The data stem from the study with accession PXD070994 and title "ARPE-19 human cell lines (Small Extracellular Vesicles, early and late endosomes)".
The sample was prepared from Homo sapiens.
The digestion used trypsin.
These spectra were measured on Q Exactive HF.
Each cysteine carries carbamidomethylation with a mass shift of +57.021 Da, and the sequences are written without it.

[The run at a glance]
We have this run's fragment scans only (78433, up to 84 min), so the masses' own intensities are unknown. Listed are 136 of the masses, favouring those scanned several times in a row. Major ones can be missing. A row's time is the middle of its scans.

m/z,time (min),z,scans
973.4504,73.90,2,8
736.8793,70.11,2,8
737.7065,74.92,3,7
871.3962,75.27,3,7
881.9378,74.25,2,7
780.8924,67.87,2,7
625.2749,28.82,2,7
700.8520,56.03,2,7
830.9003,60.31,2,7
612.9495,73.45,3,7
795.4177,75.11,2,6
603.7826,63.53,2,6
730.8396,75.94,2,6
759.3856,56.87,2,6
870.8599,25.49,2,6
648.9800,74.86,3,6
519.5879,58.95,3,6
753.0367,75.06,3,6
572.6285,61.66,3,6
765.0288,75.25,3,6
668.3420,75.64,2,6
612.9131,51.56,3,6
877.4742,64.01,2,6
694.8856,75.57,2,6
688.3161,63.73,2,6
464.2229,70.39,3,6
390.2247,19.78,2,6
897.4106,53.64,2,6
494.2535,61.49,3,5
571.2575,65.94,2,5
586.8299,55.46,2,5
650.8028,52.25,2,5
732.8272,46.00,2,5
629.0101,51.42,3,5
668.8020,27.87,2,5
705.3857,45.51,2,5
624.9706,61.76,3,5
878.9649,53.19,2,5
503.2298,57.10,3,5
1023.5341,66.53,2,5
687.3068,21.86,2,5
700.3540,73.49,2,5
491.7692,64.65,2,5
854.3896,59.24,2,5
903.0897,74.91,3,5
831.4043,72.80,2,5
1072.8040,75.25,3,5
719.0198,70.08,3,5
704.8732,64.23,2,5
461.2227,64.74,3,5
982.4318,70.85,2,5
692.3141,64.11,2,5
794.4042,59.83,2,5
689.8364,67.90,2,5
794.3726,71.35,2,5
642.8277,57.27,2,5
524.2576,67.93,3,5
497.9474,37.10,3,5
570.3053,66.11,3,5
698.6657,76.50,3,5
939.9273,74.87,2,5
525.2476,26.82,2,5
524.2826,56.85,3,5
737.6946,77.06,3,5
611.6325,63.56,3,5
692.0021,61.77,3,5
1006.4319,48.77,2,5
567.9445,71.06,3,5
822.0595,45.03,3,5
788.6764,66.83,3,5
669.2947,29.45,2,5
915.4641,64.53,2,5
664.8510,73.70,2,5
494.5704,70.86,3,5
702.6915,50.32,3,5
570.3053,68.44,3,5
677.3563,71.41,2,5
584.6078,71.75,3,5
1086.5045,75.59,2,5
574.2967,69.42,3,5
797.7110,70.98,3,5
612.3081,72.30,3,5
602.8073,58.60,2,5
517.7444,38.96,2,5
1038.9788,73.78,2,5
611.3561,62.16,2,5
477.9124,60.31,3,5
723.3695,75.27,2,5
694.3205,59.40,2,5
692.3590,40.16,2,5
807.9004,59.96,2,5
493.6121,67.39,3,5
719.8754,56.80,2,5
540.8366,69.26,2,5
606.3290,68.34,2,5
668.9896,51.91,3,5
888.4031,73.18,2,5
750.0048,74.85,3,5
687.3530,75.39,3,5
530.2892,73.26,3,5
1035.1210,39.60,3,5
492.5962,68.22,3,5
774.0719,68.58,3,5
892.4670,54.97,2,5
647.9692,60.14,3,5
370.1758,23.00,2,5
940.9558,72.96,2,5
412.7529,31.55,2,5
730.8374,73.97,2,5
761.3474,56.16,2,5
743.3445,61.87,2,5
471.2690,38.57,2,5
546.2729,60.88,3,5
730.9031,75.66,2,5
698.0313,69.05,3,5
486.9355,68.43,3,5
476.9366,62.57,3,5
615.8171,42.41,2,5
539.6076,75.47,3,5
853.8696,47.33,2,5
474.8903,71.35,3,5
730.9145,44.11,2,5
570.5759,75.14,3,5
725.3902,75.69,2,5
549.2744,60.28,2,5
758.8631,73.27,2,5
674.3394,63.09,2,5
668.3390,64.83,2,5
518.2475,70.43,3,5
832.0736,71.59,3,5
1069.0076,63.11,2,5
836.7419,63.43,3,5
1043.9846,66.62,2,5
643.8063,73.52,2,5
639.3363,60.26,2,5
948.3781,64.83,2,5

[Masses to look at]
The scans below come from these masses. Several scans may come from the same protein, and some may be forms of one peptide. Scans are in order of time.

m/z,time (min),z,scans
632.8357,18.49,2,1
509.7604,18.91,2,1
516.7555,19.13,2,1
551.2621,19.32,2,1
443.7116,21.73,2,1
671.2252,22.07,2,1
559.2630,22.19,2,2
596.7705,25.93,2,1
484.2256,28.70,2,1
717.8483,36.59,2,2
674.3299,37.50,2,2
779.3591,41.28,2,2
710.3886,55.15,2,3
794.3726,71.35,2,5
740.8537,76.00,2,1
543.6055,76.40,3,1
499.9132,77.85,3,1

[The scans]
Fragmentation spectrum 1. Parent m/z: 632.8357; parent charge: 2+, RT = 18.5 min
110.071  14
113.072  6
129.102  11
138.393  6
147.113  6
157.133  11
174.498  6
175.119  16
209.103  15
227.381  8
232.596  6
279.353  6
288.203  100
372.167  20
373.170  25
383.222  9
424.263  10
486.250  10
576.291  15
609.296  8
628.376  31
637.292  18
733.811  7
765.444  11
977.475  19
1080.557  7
First choice: IAEGEHPKDIR - high, 99%
From: Dolichyl-diphosphooligosaccharide--protein glycosyltransferase subunit STT3B (STT3B, Q8TCJ2)
Ion assignments:
110.071  14 "immonium H"
113.072  6 "?"
129.102  11 "?"
138.393  6 "?"
147.113  6 "?"
157.133  11 "a(2)"
174.498  6 "?"
175.119  16 "y(1)"
209.103  15 "?"
227.381  8 "?"
232.596  6 "?"
279.353  6 "?"
288.203  100 "y(2)"
372.167  20 "?"
373.170  25 "?"
383.222  9 "y(6)++"
424.263  10 "?"
486.250  10 "?"
576.291  15 "y(10)++"
609.296  8 "a(6)"
628.376  31 "y(5)"
637.292  18 "b(6)"
733.811  7 "?"
765.444  11 "y(6)"
977.475  19 "b(9)"
1080.557  7 "y(9)"

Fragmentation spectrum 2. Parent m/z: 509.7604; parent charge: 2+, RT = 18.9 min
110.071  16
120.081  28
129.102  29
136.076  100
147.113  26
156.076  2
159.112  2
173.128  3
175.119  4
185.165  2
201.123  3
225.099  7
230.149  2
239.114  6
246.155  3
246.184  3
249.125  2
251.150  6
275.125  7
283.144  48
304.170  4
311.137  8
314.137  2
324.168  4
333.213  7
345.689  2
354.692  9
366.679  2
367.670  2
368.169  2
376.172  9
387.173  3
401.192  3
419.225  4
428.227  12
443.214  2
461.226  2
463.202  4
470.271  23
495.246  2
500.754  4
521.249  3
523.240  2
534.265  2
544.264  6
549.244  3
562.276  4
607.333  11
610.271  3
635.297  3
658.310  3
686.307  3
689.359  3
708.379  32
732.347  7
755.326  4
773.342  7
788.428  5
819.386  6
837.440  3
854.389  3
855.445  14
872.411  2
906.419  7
First choice: YFTHHSVK - high, 99%
From: Polyamine-transporting ATPase 13A3 (ATP13A3, Q9H7F0)
Ion assignments:
110.071  16 "immonium H"
120.081  28 "immonium F"
129.102  29 "y(1)-H2O"
136.076  100 "immonium Y"
147.113  26 "y(1)"
156.076  2 "?"
159.112  2 "?"
173.128  3 "?"
175.119  4 "?"
185.165  2 "?"
201.123  3 "?"
225.099  7 "internal HS"
230.149  2 "?"
239.114  6 "internal TH"
246.155  3 "?"
246.184  3 "y(2)"
249.125  2 "internal FT"
251.150  6 "?"
275.125  7 "b(4)++"
283.144  48 "a(2)"
304.170  4 "y(5)++"
311.137  8 "b(2)"
314.137  2 "?"
324.168  4 "internal HSV"
333.213  7 "y(3)"
345.689  2 "y(6)-H2O++"
354.692  9 "y(6)++"
366.679  2 "?"
367.670  2 "?"
368.169  2 "?"
376.172  9 "internal THH"
387.173  3 "b(6)++"
401.192  3 "?"
419.225  4 "y(7)-H2O++"
428.227  12 "y(7)++"
443.214  2 "?"
461.226  2 "internal HHSV"
463.202  4 "internal THHS"
470.271  23 "y(4)"
495.246  2 "?"
500.754  4 "precursor-H2O++"
521.249  3 "a(4)"
523.240  2 "internal FTHH"
534.265  2 "?"
544.264  6 "?"
549.244  3 "b(4)"
562.276  4 "?"
607.333  11 "y(5)"
610.271  3 "?"
635.297  3 "?"
658.310  3 "a(5)"
686.307  3 "b(5)"
689.359  3 "?"
708.379  32 "y(6)"
732.347  7 "?"
755.326  4 "b(6)-H2O"
773.342  7 "b(6)"
788.428  5 "?"
819.386  6 "?"
837.440  3 "y(7)-H2O"
854.389  3 "b(7)-H2O"
855.445  14 "y(7)"
872.411  2 "b(7)"
906.419  7 "?"

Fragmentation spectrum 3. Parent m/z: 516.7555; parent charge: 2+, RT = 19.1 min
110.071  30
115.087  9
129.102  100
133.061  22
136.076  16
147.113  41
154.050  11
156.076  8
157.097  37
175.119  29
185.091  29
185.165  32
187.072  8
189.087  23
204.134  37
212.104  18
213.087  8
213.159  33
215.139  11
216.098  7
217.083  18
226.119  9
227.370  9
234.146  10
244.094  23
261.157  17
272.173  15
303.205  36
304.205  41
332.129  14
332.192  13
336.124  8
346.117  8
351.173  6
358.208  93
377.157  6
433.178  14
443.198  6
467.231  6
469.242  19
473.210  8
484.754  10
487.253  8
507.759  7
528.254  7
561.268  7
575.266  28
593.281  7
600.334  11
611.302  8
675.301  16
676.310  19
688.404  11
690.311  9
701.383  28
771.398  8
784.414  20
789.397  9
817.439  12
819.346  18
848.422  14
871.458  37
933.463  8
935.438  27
First choice: PSM[Oxidation]TLEPNK - high, 99%
From: CD276 antigen (CD276, Q5ZPR3)
Ion assignments:
110.071  30 "?"
115.087  9 "?"
129.102  100 "y(1)-H2O"
133.061  22 "?"
136.076  16 "?"
147.113  41 "y(1)"
154.050  11 "?"
156.076  8 "?"
157.097  37 "a(2)"
175.119  29 "?"
185.091  29 "b(2)"
185.165  32 "?"
187.072  8 "?"
189.087  23 "?"
204.134  37 "?"
212.104  18 "?"
213.087  8 "?"
213.159  33 "?"
215.139  11 "?"
216.098  7 "?"
217.083  18 "?"
226.119  9 "?"
227.370  9 "?"
234.146  10 "?"
244.094  23 "?"
261.157  17 "y(2)"
272.173  15 "?"
303.205  36 "?"
304.205  41 "?"
332.129  14 "b(3)"
332.192  13 "?"
336.124  8 "internal SM[Oxidation]T"
346.117  8 "?"
351.173  6 "?"
358.208  93 "y(3)"
377.157  6 "?"
433.178  14 "b(4)"
443.198  6 "?"
467.231  6 "?"
469.242  19 "y(4)-H2O"
473.210  8 "?"
484.754  10 "precursor-CH4SO++"
487.253  8 "y(4)"
507.759  7 "precursor-H2O++"
528.254  7 "b(5)-H2O"
561.268  7 "?"
575.266  28 "?"
593.281  7 "?"
600.334  11 "y(5)"
611.302  8 "b(6)-CH4SO"
675.301  16 "b(6)"
676.310  19 "?"
688.404  11 "?"
690.311  9 "?"
701.383  28 "y(6)"
771.398  8 "?"
784.414  20 "?"
789.397  9 "?"
817.439  12 "?"
819.346  18 "?"
848.422  14 "y(7)"
871.458  37 "y(8)-CH4SO"
933.463  8 "?"
935.438  27 "y(8)"

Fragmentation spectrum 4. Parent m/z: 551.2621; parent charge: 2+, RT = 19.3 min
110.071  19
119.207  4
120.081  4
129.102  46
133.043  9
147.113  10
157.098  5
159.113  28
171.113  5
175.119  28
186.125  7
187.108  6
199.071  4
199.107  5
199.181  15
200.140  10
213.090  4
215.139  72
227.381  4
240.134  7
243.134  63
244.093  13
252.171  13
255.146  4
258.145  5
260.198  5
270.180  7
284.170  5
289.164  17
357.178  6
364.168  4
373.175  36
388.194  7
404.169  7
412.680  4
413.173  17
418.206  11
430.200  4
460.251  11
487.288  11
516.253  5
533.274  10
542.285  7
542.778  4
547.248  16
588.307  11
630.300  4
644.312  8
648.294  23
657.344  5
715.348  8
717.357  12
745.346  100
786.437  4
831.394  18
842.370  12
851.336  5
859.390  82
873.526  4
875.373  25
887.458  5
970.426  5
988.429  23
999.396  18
First choice: IENPTEENR - high, 99%
From: Polyamine-transporting ATPase 13A3 (ATP13A3, Q9H7F0)
Ion assignments:
110.071  19 "?"
119.207  4 "?"
120.081  4 "?"
129.102  46 "?"
133.043  9 "?"
147.113  10 "?"
157.098  5 "?"
159.113  28 "?"
171.113  5 "internal PT-CO"
175.119  28 "y(1)"
186.125  7 "?"
187.108  6 "?"
199.071  4 "?"
199.107  5 "internal PT"
199.181  15 "?"
200.140  10 "?"
213.090  4 "?"
215.139  72 "a(2)"
227.381  4 "?"
240.134  7 "?"
243.134  63 "b(2)"
244.093  13 "internal EN"
252.171  13 "?"
255.146  4 "?"
258.145  5 "?"
260.198  5 "?"
270.180  7 "?"
284.170  5 "?"
289.164  17 "y(2)"
357.178  6 "b(3)"
364.168  4 "y(6)-H2O++"
373.175  36 "y(6)++"
388.194  7 "?"
404.169  7 "?"
412.680  4 "?"
413.173  17 "?"
418.206  11 "y(3)"
430.200  4 "y(7)++"
460.251  11 "?"
487.288  11 "?"
516.253  5 "?"
533.274  10 "?"
542.285  7 "?"
542.778  4 "?"
547.248  16 "y(4)"
588.307  11 "?"
630.300  4 "?"
644.312  8 "?"
648.294  23 "y(5)"
657.344  5 "?"
715.348  8 "?"
717.357  12 "?"
745.346  100 "y(6)"
786.437  4 "?"
831.394  18 "?"
842.370  12 "y(7)-NH3"
851.336  5 "?"
859.390  82 "y(7)"
873.526  4 "?"
875.373  25 "?"
887.458  5 "?"
970.426  5 "y(8)-H2O"
988.429  23 "y(8)"
999.396  18 "?"

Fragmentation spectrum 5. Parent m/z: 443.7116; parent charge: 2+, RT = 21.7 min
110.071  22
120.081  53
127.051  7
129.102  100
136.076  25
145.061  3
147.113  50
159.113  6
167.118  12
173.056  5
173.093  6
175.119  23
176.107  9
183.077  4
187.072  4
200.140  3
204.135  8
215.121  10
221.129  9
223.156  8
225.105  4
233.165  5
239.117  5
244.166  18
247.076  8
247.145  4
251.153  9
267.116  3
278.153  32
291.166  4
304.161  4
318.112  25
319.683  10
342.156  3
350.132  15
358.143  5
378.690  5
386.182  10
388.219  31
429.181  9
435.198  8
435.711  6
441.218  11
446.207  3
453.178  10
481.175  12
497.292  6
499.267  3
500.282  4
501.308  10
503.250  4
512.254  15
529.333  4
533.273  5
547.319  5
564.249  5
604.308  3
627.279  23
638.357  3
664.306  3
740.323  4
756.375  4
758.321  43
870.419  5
First choice: KMDAYMK - high, 99%
From: Polyamine-transporting ATPase 13A3 (ATP13A3, Q9H7F0)
Ion assignments:
110.071  22 "?"
120.081  53 "?"
127.051  7 "?"
129.102  100 "y(1)-H2O"
136.076  25 "immonium Y"
145.061  3 "?"
147.113  50 "y(1)"
159.113  6 "?"
167.118  12 "?"
173.056  5 "?"
173.093  6 "?"
175.119  23 "?"
176.107  9 "?"
183.077  4 "?"
187.072  4 "?"
200.140  3 "?"
204.135  8 "?"
215.121  10 "?"
221.129  9 "?"
223.156  8 "?"
225.105  4 "?"
233.165  5 "?"
239.117  5 "?"
244.166  18 "?"
247.076  8 "?"
247.145  4 "?"
251.153  9 "?"
267.116  3 "?"
278.153  32 "y(2)"
291.166  4 "?"
304.161  4 "?"
318.112  25 "internal MDA"
319.683  10 "?"
342.156  3 "?"
350.132  15 "internal DAY"
358.143  5 "b(3)-NH3"
378.690  5 "?"
386.182  10 "?"
388.219  31 "?"
429.181  9 "b(4)-NH3"
435.198  8 "precursor-NH3++"
435.711  6 "?"
441.218  11 "y(3)"
446.207  3 "b(4)"
453.178  10 "?"
481.175  12 "internal MDAY"
497.292  6 "?"
499.267  3 "?"
500.282  4 "?"
501.308  10 "?"
503.250  4 "?"
512.254  15 "y(4)"
529.333  4 "?"
533.273  5 "?"
547.319  5 "?"
564.249  5 "?"
604.308  3 "?"
627.279  23 "y(5)"
638.357  3 "?"
664.306  3 "?"
740.323  4 "?"
756.375  4 "?"
758.321  43 "y(6)"
870.419  5 "?"
Likely co-fragmented peptide: FTHIPSGK (2+, m/z 443.74): 204.135 = y(2) | 291.166 = y(3) | 386.182 = b(3) | 388.219 = y(4) | 499.267 = b(4)

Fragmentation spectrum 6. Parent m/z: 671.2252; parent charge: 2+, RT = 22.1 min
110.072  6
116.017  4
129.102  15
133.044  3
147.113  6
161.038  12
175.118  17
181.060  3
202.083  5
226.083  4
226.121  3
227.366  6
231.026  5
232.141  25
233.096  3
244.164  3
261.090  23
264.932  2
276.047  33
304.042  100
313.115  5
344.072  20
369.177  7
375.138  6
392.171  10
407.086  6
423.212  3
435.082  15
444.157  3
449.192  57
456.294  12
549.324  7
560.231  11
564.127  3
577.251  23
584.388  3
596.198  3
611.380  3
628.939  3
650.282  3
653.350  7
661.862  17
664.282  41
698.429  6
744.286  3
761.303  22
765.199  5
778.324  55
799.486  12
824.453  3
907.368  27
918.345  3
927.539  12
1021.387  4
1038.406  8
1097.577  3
First choice: unknown

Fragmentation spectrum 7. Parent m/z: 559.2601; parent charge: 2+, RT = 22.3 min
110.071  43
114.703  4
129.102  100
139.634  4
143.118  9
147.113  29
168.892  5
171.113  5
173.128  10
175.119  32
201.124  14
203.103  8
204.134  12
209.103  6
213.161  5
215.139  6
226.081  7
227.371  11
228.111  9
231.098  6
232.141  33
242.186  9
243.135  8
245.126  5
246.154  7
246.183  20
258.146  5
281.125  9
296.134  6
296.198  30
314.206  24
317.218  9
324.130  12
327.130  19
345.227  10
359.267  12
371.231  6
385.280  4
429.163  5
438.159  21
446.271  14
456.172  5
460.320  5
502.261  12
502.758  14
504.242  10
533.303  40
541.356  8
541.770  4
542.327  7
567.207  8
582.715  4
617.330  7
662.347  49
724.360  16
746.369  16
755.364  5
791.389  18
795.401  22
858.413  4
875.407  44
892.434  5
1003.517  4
First choice: [Gln->pyro-Glu]-QNTEESTIGR - high, 99%
From: Zinc transporter ZIP10 (SLC39A10, Q9ULF5)
Ion assignments:
110.071  43 "?"
114.703  4 "?"
129.102  100 "?"
139.634  4 "?"
143.118  9 "?"
147.113  29 "?"
168.892  5 "?"
171.113  5 "?"
173.128  10 "?"
175.119  32 "y(1)"
201.124  14 "?"
203.103  8 "?"
204.134  12 "?"
209.103  6 "?"
213.161  5 "?"
215.139  6 "?"
226.081  7 "b(2)"
227.371  11 "?"
228.111  9 "?"
231.098  6 "?"
232.141  33 "y(2)"
242.186  9 "?"
243.135  8 "?"
245.126  5 "?"
246.154  7 "?"
246.183  20 "?"
258.146  5 "?"
281.125  9 "?"
296.134  6 "?"
296.198  30 "?"
314.206  24 "?"
317.218  9 "?"
324.130  12 "?"
327.130  19 "b(3)"
345.227  10 "y(3)"
359.267  12 "?"
371.231  6 "?"
385.280  4 "?"
429.163  5 "?"
438.159  21 "b(4)-H2O"
446.271  14 "y(4)"
456.172  5 "b(4)"
460.320  5 "?"
502.261  12 "?"
502.758  14 "?"
504.242  10 "?"
533.303  40 "y(5)"
541.356  8 "?"
541.770  4 "?"
542.327  7 "?"
567.207  8 "b(5)-H2O"
582.715  4 "?"
617.330  7 "?"
662.347  49 "y(6)"
724.360  16 "?"
746.369  16 "?"
755.364  5 "?"
791.389  18 "y(7)"
795.401  22 "?"
858.413  4 "?"
875.407  44 "y(8)-NH3"
892.434  5 "y(8)"
1003.517  4 "?"

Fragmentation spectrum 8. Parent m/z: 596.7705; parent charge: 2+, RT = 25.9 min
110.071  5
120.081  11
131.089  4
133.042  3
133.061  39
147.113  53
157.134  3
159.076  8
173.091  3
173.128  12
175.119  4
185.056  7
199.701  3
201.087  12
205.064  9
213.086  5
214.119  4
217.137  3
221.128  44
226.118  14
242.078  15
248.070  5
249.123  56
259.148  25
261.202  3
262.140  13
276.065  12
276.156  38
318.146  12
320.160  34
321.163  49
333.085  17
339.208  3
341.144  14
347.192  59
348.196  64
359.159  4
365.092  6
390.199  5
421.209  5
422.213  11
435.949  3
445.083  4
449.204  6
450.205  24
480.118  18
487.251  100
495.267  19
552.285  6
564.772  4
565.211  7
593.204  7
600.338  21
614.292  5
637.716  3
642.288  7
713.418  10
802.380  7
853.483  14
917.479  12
First choice: DCGM[Oxidation]ILPQDK - high, 99%
From: Polyamine-transporting ATPase 13A3 (ATP13A3, Q9H7F0)
Ion assignments:
110.071  5 "?"
120.081  11 "?"
131.089  4 "?"
133.042  3 "immonium C(cam)"
133.061  39 "?"
147.113  53 "y(1)"
157.134  3 "?"
159.076  8 "?"
173.091  3 "?"
173.128  12 "?"
175.119  4 "?"
185.056  7 "?"
199.701  3 "?"
201.087  12 "?"
205.064  9 "?"
213.086  5 "?"
214.119  4 "?"
217.137  3 "?"
221.128  44 "?"
226.118  14 "?"
242.078  15 "?"
248.070  5 "a(2)"
249.123  56 "?"
259.148  25 "?"
261.202  3 "?"
262.140  13 "y(2)"
276.065  12 "b(2)"
276.156  38 "?"
318.146  12 "internal GM[Oxidation]I"
320.160  34 "?"
321.163  49 "?"
333.085  17 "b(3)"
339.208  3 "?"
341.144  14 "internal PQD"
347.192  59 "?"
348.196  64 "?"
359.159  4 "?"
365.092  6 "internal CGM[Oxidation]"
390.199  5 "y(3)"
421.209  5 "?"
422.213  11 "y(7)-NH3++"
435.949  3 "?"
445.083  4 "?"
449.204  6 "?"
450.205  24 "?"
480.118  18 "b(4)"
487.251  100 "y(4)"
495.267  19 "?"
552.285  6 "?"
564.772  4 "precursor-CH4SO++"
565.211  7 "a(5)"
593.204  7 "b(5)"
600.338  21 "y(5)"
614.292  5 "?"
637.716  3 "?"
642.288  7 "b(6)-CH4SO"
713.418  10 "y(6)"
802.380  7 "?"
853.483  14 "y(8)-CH4SO"
917.479  12 "y(8)"

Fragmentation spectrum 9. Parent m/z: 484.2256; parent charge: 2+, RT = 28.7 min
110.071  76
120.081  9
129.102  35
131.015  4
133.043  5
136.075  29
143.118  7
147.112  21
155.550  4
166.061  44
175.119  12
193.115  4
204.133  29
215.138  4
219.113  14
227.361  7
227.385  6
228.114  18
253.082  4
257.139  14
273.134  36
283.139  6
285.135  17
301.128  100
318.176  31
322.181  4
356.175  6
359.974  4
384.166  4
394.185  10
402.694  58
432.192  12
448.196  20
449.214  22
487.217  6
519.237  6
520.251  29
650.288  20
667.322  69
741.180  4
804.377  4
First choice: YHFAMNGK - high, 99%
From: Polyamine-transporting ATPase 13A3 (ATP13A3, Q9H7F0)
Ion assignments:
110.071  76 "immonium H"
120.081  9 "immonium F"
129.102  35 "y(1)-H2O"
131.015  4 "?"
133.043  5 "?"
136.075  29 "immonium Y"
143.118  7 "?"
147.112  21 "y(1)"
155.550  4 "?"
166.061  44 "?"
175.119  12 "?"
193.115  4 "?"
204.133  29 "y(2)"
215.138  4 "?"
219.113  14 "internal FA"
227.361  7 "?"
227.385  6 "?"
228.114  18 "?"
253.082  4 "?"
257.139  14 "internal HF-CO"
273.134  36 "a(2)"
283.139  6 "?"
285.135  17 "internal HF"
301.128  100 "b(2)"
318.176  31 "y(3)"
322.181  4 "?"
356.175  6 "?"
359.974  4 "?"
384.166  4 "?"
394.185  10 "y(7)-NH3++"
402.694  58 "y(7)++"
432.192  12 "y(4)-NH3"
448.196  20 "b(3)"
449.214  22 "y(4)"
487.217  6 "?"
519.237  6 "b(4)"
520.251  29 "y(5)"
650.288  20 "?"
667.322  69 "y(6)"
741.180  4 "?"
804.377  4 "y(7)"

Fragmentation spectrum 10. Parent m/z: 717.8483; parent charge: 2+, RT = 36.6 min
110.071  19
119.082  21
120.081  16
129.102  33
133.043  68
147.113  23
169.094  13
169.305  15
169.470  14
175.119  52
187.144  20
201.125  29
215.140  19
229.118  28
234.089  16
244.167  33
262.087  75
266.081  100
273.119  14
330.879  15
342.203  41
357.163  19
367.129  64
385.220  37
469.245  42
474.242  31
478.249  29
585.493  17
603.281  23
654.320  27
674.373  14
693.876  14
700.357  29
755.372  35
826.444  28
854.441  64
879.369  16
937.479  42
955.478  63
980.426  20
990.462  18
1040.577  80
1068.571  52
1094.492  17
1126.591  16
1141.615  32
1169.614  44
First choice: DLRPGDTVTITCS - high, 99%
From: CD276 antigen (CD276, Q5ZPR3)
Ion assignments:
110.071  19 "?"
119.082  21 "?"
120.081  16 "?"
129.102  33 "?"
133.043  68 "immonium C(cam)"
147.113  23 "?"
169.094  13 "?"
169.305  15 "?"
169.470  14 "?"
175.119  52 "?"
187.144  20 "internal TI-CO"
201.125  29 "a(2)"
215.140  19 "internal TI"
229.118  28 "b(2)"
234.089  16 "internal TC-CO"
244.167  33 "?"
262.087  75 "internal TC"
266.081  100 "y(2)"
273.119  14 "?"
330.879  15 "?"
342.203  41 "?"
357.163  19 "?"
367.129  64 "y(3)"
385.220  37 "b(3)"
469.245  42 "b(9)-H2O++"
474.242  31 "?"
478.249  29 "b(9)++"
585.493  17 "?"
603.281  23 "?"
654.320  27 "b(6)"
674.373  14 "?"
693.876  14 "?"
700.357  29 "?"
755.372  35 "b(7)"
826.444  28 "a(8)"
854.441  64 "b(8)"
879.369  16 "?"
937.479  42 "b(9)-H2O"
955.478  63 "b(9)"
980.426  20 "?"
990.462  18 "?"
1040.577  80 "a(10)"
1068.571  52 "b(10)"
1094.492  17 "?"
1126.591  16 "?"
1141.615  32 "?"
1169.614  44 "b(11)"

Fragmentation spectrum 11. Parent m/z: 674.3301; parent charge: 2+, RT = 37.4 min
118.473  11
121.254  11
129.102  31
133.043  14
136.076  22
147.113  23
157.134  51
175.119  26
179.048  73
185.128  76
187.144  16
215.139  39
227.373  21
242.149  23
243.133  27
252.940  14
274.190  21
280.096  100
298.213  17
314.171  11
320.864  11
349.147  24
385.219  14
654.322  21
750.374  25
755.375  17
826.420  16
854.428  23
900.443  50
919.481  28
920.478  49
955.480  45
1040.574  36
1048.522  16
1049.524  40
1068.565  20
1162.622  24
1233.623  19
Against scan 10, the neutral mass is about 87.04 Da lighter. The peaks in common include that scan's b(3), b(6), b(7), b(8), b(9) and b(10). Moved by the same mass: that scan's y(2) to 179.048 (y(1) here), y(3) to 280.096 (y(2) here).
First choice: DLRPGDTVTITC - high, 99%
From: CD276 antigen (CD276, Q5ZPR3)
Ion assignments:
118.473  11 "?"
121.254  11 "?"
129.102  31 "?"
133.043  14 "immonium C(cam)"
136.076  22 "?"
147.113  23 "?"
157.134  51 "?"
175.119  26 "?"
179.048  73 "y(1)"
185.128  76 "?"
187.144  16 "?"
215.139  39 "?"
227.373  21 "?"
242.149  23 "?"
243.133  27 "?"
252.940  14 "?"
274.190  21 "?"
280.096  100 "y(2)"
298.213  17 "?"
314.171  11 "?"
320.864  11 "?"
349.147  24 "?"
385.219  14 "b(3)"
654.322  21 "b(6)"
750.374  25 "?"
755.375  17 "b(7)"
826.420  16 "?"
854.428  23 "b(8)"
900.443  50 "?"
919.481  28 "?"
920.478  49 "?"
955.480  45 "b(9)"
1040.574  36 "a(10)"
1048.522  16 "?"
1049.524  40 "?"
1068.565  20 "b(10)"
1162.622  24 "?"
1233.623  19 "?"

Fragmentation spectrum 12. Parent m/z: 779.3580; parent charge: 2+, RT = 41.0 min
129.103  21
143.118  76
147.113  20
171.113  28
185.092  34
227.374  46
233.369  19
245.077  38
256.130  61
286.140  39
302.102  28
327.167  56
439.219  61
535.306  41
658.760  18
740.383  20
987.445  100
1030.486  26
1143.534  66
First choice: GLDEGVSCTSIYEK - high, 99%
From: Polyamine-transporting ATPase 13A3 (ATP13A3, Q9H7F0)
Ion assignments:
129.103  21 "y(1)-H2O"
143.118  76 "a(2)"
147.113  20 "y(1)"
171.113  28 "b(2)"
185.092  34 "?"
227.374  46 "?"
233.369  19 "?"
245.077  38 "internal DE"
256.130  61 "?"
286.140  39 "b(3)"
302.102  28 "?"
327.167  56 "?"
439.219  61 "y(3)"
535.306  41 "?"
658.760  18 "?"
740.383  20 "y(6)"
987.445  100 "y(8)"
1030.486  26 "?"
1143.534  66 "y(10)"

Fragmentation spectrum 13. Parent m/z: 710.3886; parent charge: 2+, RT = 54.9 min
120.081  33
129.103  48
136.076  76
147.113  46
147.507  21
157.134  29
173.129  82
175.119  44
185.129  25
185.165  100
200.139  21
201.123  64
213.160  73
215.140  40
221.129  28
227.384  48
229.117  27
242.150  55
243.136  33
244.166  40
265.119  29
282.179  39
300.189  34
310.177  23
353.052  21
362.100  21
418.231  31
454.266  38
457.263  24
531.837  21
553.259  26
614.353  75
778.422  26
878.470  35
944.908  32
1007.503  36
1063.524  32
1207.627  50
First choice: VLSLETYPVSSPK - high, 99%
From: Polyamine-transporting ATPase 13A3 (ATP13A3, Q9H7F0)
Ion assignments:
120.081  33 "?"
129.103  48 "y(1)-H2O"
136.076  76 "immonium Y"
147.113  46 "y(1)"
147.507  21 "?"
157.134  29 "?"
173.129  82 "internal LS-CO"
175.119  44 "?"
185.129  25 "?"
185.165  100 "a(2)"
200.139  21 "?"
201.123  64 "internal LS"
213.160  73 "b(2)"
215.140  40 "internal LE-CO"
221.129  28 "?"
227.384  48 "?"
229.117  27 "?"
242.150  55 "?"
243.136  33 "internal LE"
244.166  40 "y(2)"
265.119  29 "internal TY"
282.179  39 "b(3)-H2O"
300.189  34 "b(3)"
310.177  23 "?"
353.052  21 "?"
362.100  21 "?"
418.231  31 "y(4)"
454.266  38 "?"
457.263  24 "?"
531.837  21 "?"
553.259  26 "?"
614.353  75 "y(6)"
778.422  26 "?"
878.470  35 "y(8)"
944.908  32 "?"
1007.503  36 "y(9)"
1063.524  32 "?"
1207.627  50 "y(11)"

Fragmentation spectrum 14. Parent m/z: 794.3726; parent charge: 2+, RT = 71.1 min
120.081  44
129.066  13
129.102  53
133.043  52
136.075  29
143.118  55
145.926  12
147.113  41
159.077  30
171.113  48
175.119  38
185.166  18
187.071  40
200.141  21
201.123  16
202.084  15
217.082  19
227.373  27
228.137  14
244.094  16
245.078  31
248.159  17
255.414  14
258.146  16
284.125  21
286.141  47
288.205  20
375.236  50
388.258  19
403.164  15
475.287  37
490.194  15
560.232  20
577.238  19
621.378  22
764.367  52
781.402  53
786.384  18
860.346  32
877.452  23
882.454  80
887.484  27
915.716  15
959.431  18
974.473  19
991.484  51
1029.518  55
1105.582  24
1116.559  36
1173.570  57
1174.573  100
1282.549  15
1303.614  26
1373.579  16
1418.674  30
First choice: VADEGSFTCFVSIR - fairly high, 90%
From: CD276 antigen (CD276, Q5ZPR3)
Ion assignments:
120.081  44 "immonium F"
129.066  13 "?"
129.102  53 "?"
133.043  52 "immonium C(cam)"
136.075  29 "?"
143.118  55 "a(2)"
145.926  12 "?"
147.113  41 "?"
159.077  30 "?"
171.113  48 "b(2)"
175.119  38 "y(1)"
185.166  18 "?"
187.071  40 "?"
200.141  21 "?"
201.123  16 "internal SI"
202.084  15 "?"
217.082  19 "internal DE-CO"
227.373  27 "?"
228.137  14 "?"
244.094  16 "?"
245.078  31 "internal DE"
248.159  17 "?"
255.414  14 "?"
258.146  16 "a(3)"
284.125  21 "?"
286.141  47 "b(3)"
288.205  20 "y(2)"
375.236  50 "y(3)"
388.258  19 "?"
403.164  15 "?"
475.287  37 "?"
490.194  15 "?"
560.232  20 "?"
577.238  19 "?"
621.378  22 "y(5)"
764.367  52 "y(6)-NH3"
781.402  53 "y(6)"
786.384  18 "?"
860.346  32 "?"
877.452  23 "?"
882.454  80 "y(7)"
887.484  27 "?"
915.716  15 "?"
959.431  18 "?"
974.473  19 "?"
991.484  51 "?"
1029.518  55 "y(8)"
1105.582  24 "?"
1116.559  36 "y(9)"
1173.570  57 "y(10)"
1174.573  100 "?"
1282.549  15 "b(12)-H2O"
1303.614  26 "?"
1373.579  16 "?"
1418.674  30 "?"
Likely co-fragmented peptide: GEM[Oxidation]SRPGEVCSALNLCESLQK (3+, m/z 794.37): 147.113 = y(1) | 187.071 = b(2) | 388.258 = y(3) | 475.287 = y(4) | 577.238 = b(5) | 877.452 = y(7) | 959.431 = b(9) | 991.484 = y(8)

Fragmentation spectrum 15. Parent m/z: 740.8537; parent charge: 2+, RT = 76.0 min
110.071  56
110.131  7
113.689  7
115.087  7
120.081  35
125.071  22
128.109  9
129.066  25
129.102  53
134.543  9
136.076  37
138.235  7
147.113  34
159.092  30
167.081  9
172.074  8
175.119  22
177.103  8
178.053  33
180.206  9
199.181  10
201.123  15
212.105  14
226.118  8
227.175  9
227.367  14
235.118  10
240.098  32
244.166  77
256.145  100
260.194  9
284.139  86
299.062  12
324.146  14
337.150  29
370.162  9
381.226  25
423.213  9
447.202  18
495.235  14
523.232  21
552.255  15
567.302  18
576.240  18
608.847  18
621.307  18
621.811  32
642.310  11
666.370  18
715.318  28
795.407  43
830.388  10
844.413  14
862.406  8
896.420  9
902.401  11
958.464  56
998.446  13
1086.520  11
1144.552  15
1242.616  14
First choice: [Gln->pyro-Glu]-QQPWYEVWHPK - high, 99%
From: Polyamine-transporting ATPase 13A3 (ATP13A3, Q9H7F0)
Ion assignments:
110.071  56 "immonium H"
110.131  7 "?"
113.689  7 "?"
115.087  7 "?"
120.081  35 "?"
125.071  22 "?"
128.109  9 "?"
129.066  25 "?"
129.102  53 "y(1)-H2O"
134.543  9 "?"
136.076  37 "immonium Y"
138.235  7 "?"
147.113  34 "y(1)"
159.092  30 "immonium W"
167.081  9 "?"
172.074  8 "?"
175.119  22 "?"
177.103  8 "?"
178.053  33 "?"
180.206  9 "?"
199.181  10 "?"
201.123  15 "?"
212.105  14 "a(2)"
226.118  8 "?"
227.175  9 "?"
227.367  14 "?"
235.118  10 "?"
240.098  32 "b(2)"
244.166  77 "y(2)"
256.145  100 "?"
260.194  9 "?"
284.139  86 "?"
299.062  12 "?"
324.146  14 "?"
337.150  29 "b(3)"
370.162  9 "?"
381.226  25 "y(3)"
423.213  9 "internal VWH"
447.202  18 "internal PWY"
495.235  14 "a(4)"
523.232  21 "b(4)"
552.255  15 "internal EVWH"
567.302  18 "y(4)"
576.240  18 "internal PWYE"
608.847  18 "?"
621.307  18 "y(9)++"
621.811  32 "?"
642.310  11 "?"
666.370  18 "y(5)"
715.318  28 "?"
795.407  43 "y(6)"
830.388  10 "?"
844.413  14 "?"
862.406  8 "?"
896.420  9 "?"
902.401  11 "?"
958.464  56 "y(7)"
998.446  13 "?"
1086.520  11 "?"
1144.552  15 "y(8)"
1242.616  14 "?"

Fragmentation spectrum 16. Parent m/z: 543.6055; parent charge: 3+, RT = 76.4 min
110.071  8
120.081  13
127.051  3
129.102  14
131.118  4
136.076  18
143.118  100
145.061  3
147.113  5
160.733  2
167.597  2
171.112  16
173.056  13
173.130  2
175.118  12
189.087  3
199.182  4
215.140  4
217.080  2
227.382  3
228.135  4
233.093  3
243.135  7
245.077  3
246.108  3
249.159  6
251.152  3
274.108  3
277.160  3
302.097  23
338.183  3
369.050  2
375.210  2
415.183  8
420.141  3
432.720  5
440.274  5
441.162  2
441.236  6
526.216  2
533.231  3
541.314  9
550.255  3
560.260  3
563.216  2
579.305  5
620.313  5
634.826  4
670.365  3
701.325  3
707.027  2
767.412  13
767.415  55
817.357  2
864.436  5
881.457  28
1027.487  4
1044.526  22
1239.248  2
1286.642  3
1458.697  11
First choice: GIGDELYNPETHKR - high, 99%
From: Polyamine-transporting ATPase 13A3 (ATP13A3, Q9H7F0)
Ion assignments:
110.071  8 "immonium H"
120.081  13 "?"
127.051  3 "?"
129.102  14 "?"
131.118  4 "?"
136.076  18 "immonium Y"
143.118  100 "a(2)"
145.061  3 "internal GD-CO"
147.113  5 "?"
160.733  2 "?"
167.597  2 "?"
171.112  16 "b(2)"
173.056  13 "internal GD"
173.130  2 "?"
175.118  12 "y(1)"
189.087  3 "?"
199.182  4 "?"
215.140  4 "internal EL-CO"
217.080  2 "internal DE-CO"
227.382  3 "?"
228.135  4 "b(3)"
233.093  3 "?"
243.135  7 "internal EL"
245.077  3 "internal DE"
246.108  3 "?"
249.159  6 "?"
251.152  3 "?"
274.108  3 "?"
277.160  3 "?"
302.097  23 "internal GDE"
338.183  3 "?"
369.050  2 "?"
375.210  2 "y(6)-H2O++"
415.183  8 "internal IGDE"
420.141  3 "?"
432.720  5 "y(7)-NH3++"
440.274  5 "y(3)"
441.162  2 "?"
441.236  6 "y(7)++"
526.216  2 "?"
533.231  3 "?"
541.314  9 "y(4)"
550.255  3 "?"
560.260  3 "?"
563.216  2 "?"
579.305  5 "y(9)++"
620.313  5 "?"
634.826  4 "y(10)-H2O++"
670.365  3 "y(5)"
701.325  3 "?"
707.027  2 "?"
767.412  13 "?"
767.415  55 "y(6)"
817.357  2 "?"
864.436  5 "y(7)-NH3"
881.457  28 "y(7)"
1027.487  4 "y(8)-NH3"
1044.526  22 "y(8)"
1239.248  2 "?"
1286.642  3 "y(10)"
1458.697  11 "y(12)"

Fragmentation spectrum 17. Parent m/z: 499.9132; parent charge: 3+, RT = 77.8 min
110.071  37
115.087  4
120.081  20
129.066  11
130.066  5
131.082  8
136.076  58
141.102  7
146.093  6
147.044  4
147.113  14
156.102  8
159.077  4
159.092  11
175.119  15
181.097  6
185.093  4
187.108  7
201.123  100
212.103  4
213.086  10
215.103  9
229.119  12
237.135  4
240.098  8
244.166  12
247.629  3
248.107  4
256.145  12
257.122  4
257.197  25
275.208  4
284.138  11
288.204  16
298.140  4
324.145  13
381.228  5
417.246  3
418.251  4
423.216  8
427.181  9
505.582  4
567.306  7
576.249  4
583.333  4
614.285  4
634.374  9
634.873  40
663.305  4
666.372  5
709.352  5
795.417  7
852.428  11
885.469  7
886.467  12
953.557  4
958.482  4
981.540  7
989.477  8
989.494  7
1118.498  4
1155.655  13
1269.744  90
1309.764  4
Against scan 15, the neutral mass is about 17.02 Da heavier. The peaks in common include scan 15's y(1), y(2), y(3), y(4), y(5), y(6) and y(7). Shifted by that mass: scan 15's b(2) to 257.122.
First choice: QQPWYEVWHPK - high, 99%
From: Polyamine-transporting ATPase 13A3 (ATP13A3, Q9H7F0)
Ion assignments:
110.071  37 "immonium H"
115.087  4 "?"
120.081  20 "?"
129.066  11 "?"
130.066  5 "?"
131.082  8 "?"
136.076  58 "immonium Y"
141.102  7 "?"
146.093  6 "?"
147.044  4 "?"
147.113  14 "y(1)"
156.102  8 "?"
159.077  4 "?"
159.092  11 "immonium W"
175.119  15 "?"
181.097  6 "?"
185.093  4 "?"
187.108  7 "?"
201.123  100 "?"
212.103  4 "?"
213.086  10 "?"
215.103  9 "?"
229.119  12 "?"
237.135  4 "?"
240.098  8 "b(2)-NH3"
244.166  12 "y(2)"
247.629  3 "?"
248.107  4 "?"
256.145  12 "?"
257.122  4 "b(2)"
257.197  25 "?"
275.208  4 "?"
284.138  11 "?"
288.204  16 "?"
298.140  4 "?"
324.145  13 "?"
381.228  5 "y(3)"
417.246  3 "?"
418.251  4 "?"
423.216  8 "internal VWH"
427.181  9 "?"
505.582  4 "?"
567.306  7 "y(4)"
576.249  4 "internal PWYE"
583.333  4 "?"
614.285  4 "?"
634.374  9 "?"
634.873  40 "?"
663.305  4 "?"
666.372  5 "y(5)"
709.352  5 "?"
795.417  7 "y(6)"
852.428  11 "?"
885.469  7 "?"
886.467  12 "?"
953.557  4 "?"
958.482  4 "y(7)"
981.540  7 "?"
989.477  8 "?"
989.494  7 "?"
1118.498  4 "?"
1155.655  13 "?"
1269.744  90 "?"
1309.764  4 "?"

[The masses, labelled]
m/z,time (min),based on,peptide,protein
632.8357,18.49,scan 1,IAEGEHPKDIR,STT3B
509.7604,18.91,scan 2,YFTHHSVK,ATP13A3
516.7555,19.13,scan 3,PSM[Oxidation]TLEPNK,CD276
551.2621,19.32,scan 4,IENPTEENR,ATP13A3
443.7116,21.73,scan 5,KMDAYMK,ATP13A3
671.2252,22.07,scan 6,unknown,-
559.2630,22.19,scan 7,[Gln->pyro-Glu]-QNTEESTIGR,SLC39A10
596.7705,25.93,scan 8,DCGM[Oxidation]ILPQDK,ATP13A3
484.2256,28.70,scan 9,YHFAMNGK,ATP13A3
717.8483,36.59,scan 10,DLRPGDTVTITCS,CD276
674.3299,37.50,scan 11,DLRPGDTVTITC,CD276
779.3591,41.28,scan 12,GLDEGVSCTSIYEK,ATP13A3
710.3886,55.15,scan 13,VLSLETYPVSSPK,ATP13A3
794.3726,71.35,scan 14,VADEGSFTCFVSIR,CD276
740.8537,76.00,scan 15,[Gln->pyro-Glu]-QQPWYEVWHPK,ATP13A3
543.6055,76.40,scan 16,GIGDELYNPETHKR,ATP13A3
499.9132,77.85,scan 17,QQPWYEVWHPK,ATP13A3

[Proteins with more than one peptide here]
- Scans 2, 4, 5, 8, 9, 12, 13, 15, 16 and 17: 9 peptides of Polyamine-transporting ATPase 13A3 (ATP13A3, Q9H7F0). These scans cover residues 88-100, 115-123, 139-146, 161-174, 343-356, 646-652, 761-770, 826-833 and 1030-1040 of its 1226 residues.
- Scans 3, 10, 11 and 14: 4 peptides of CD276 antigen (CD276, Q5ZPR3). These scans cover residues 114-127 and 145-166 of its 534 residues.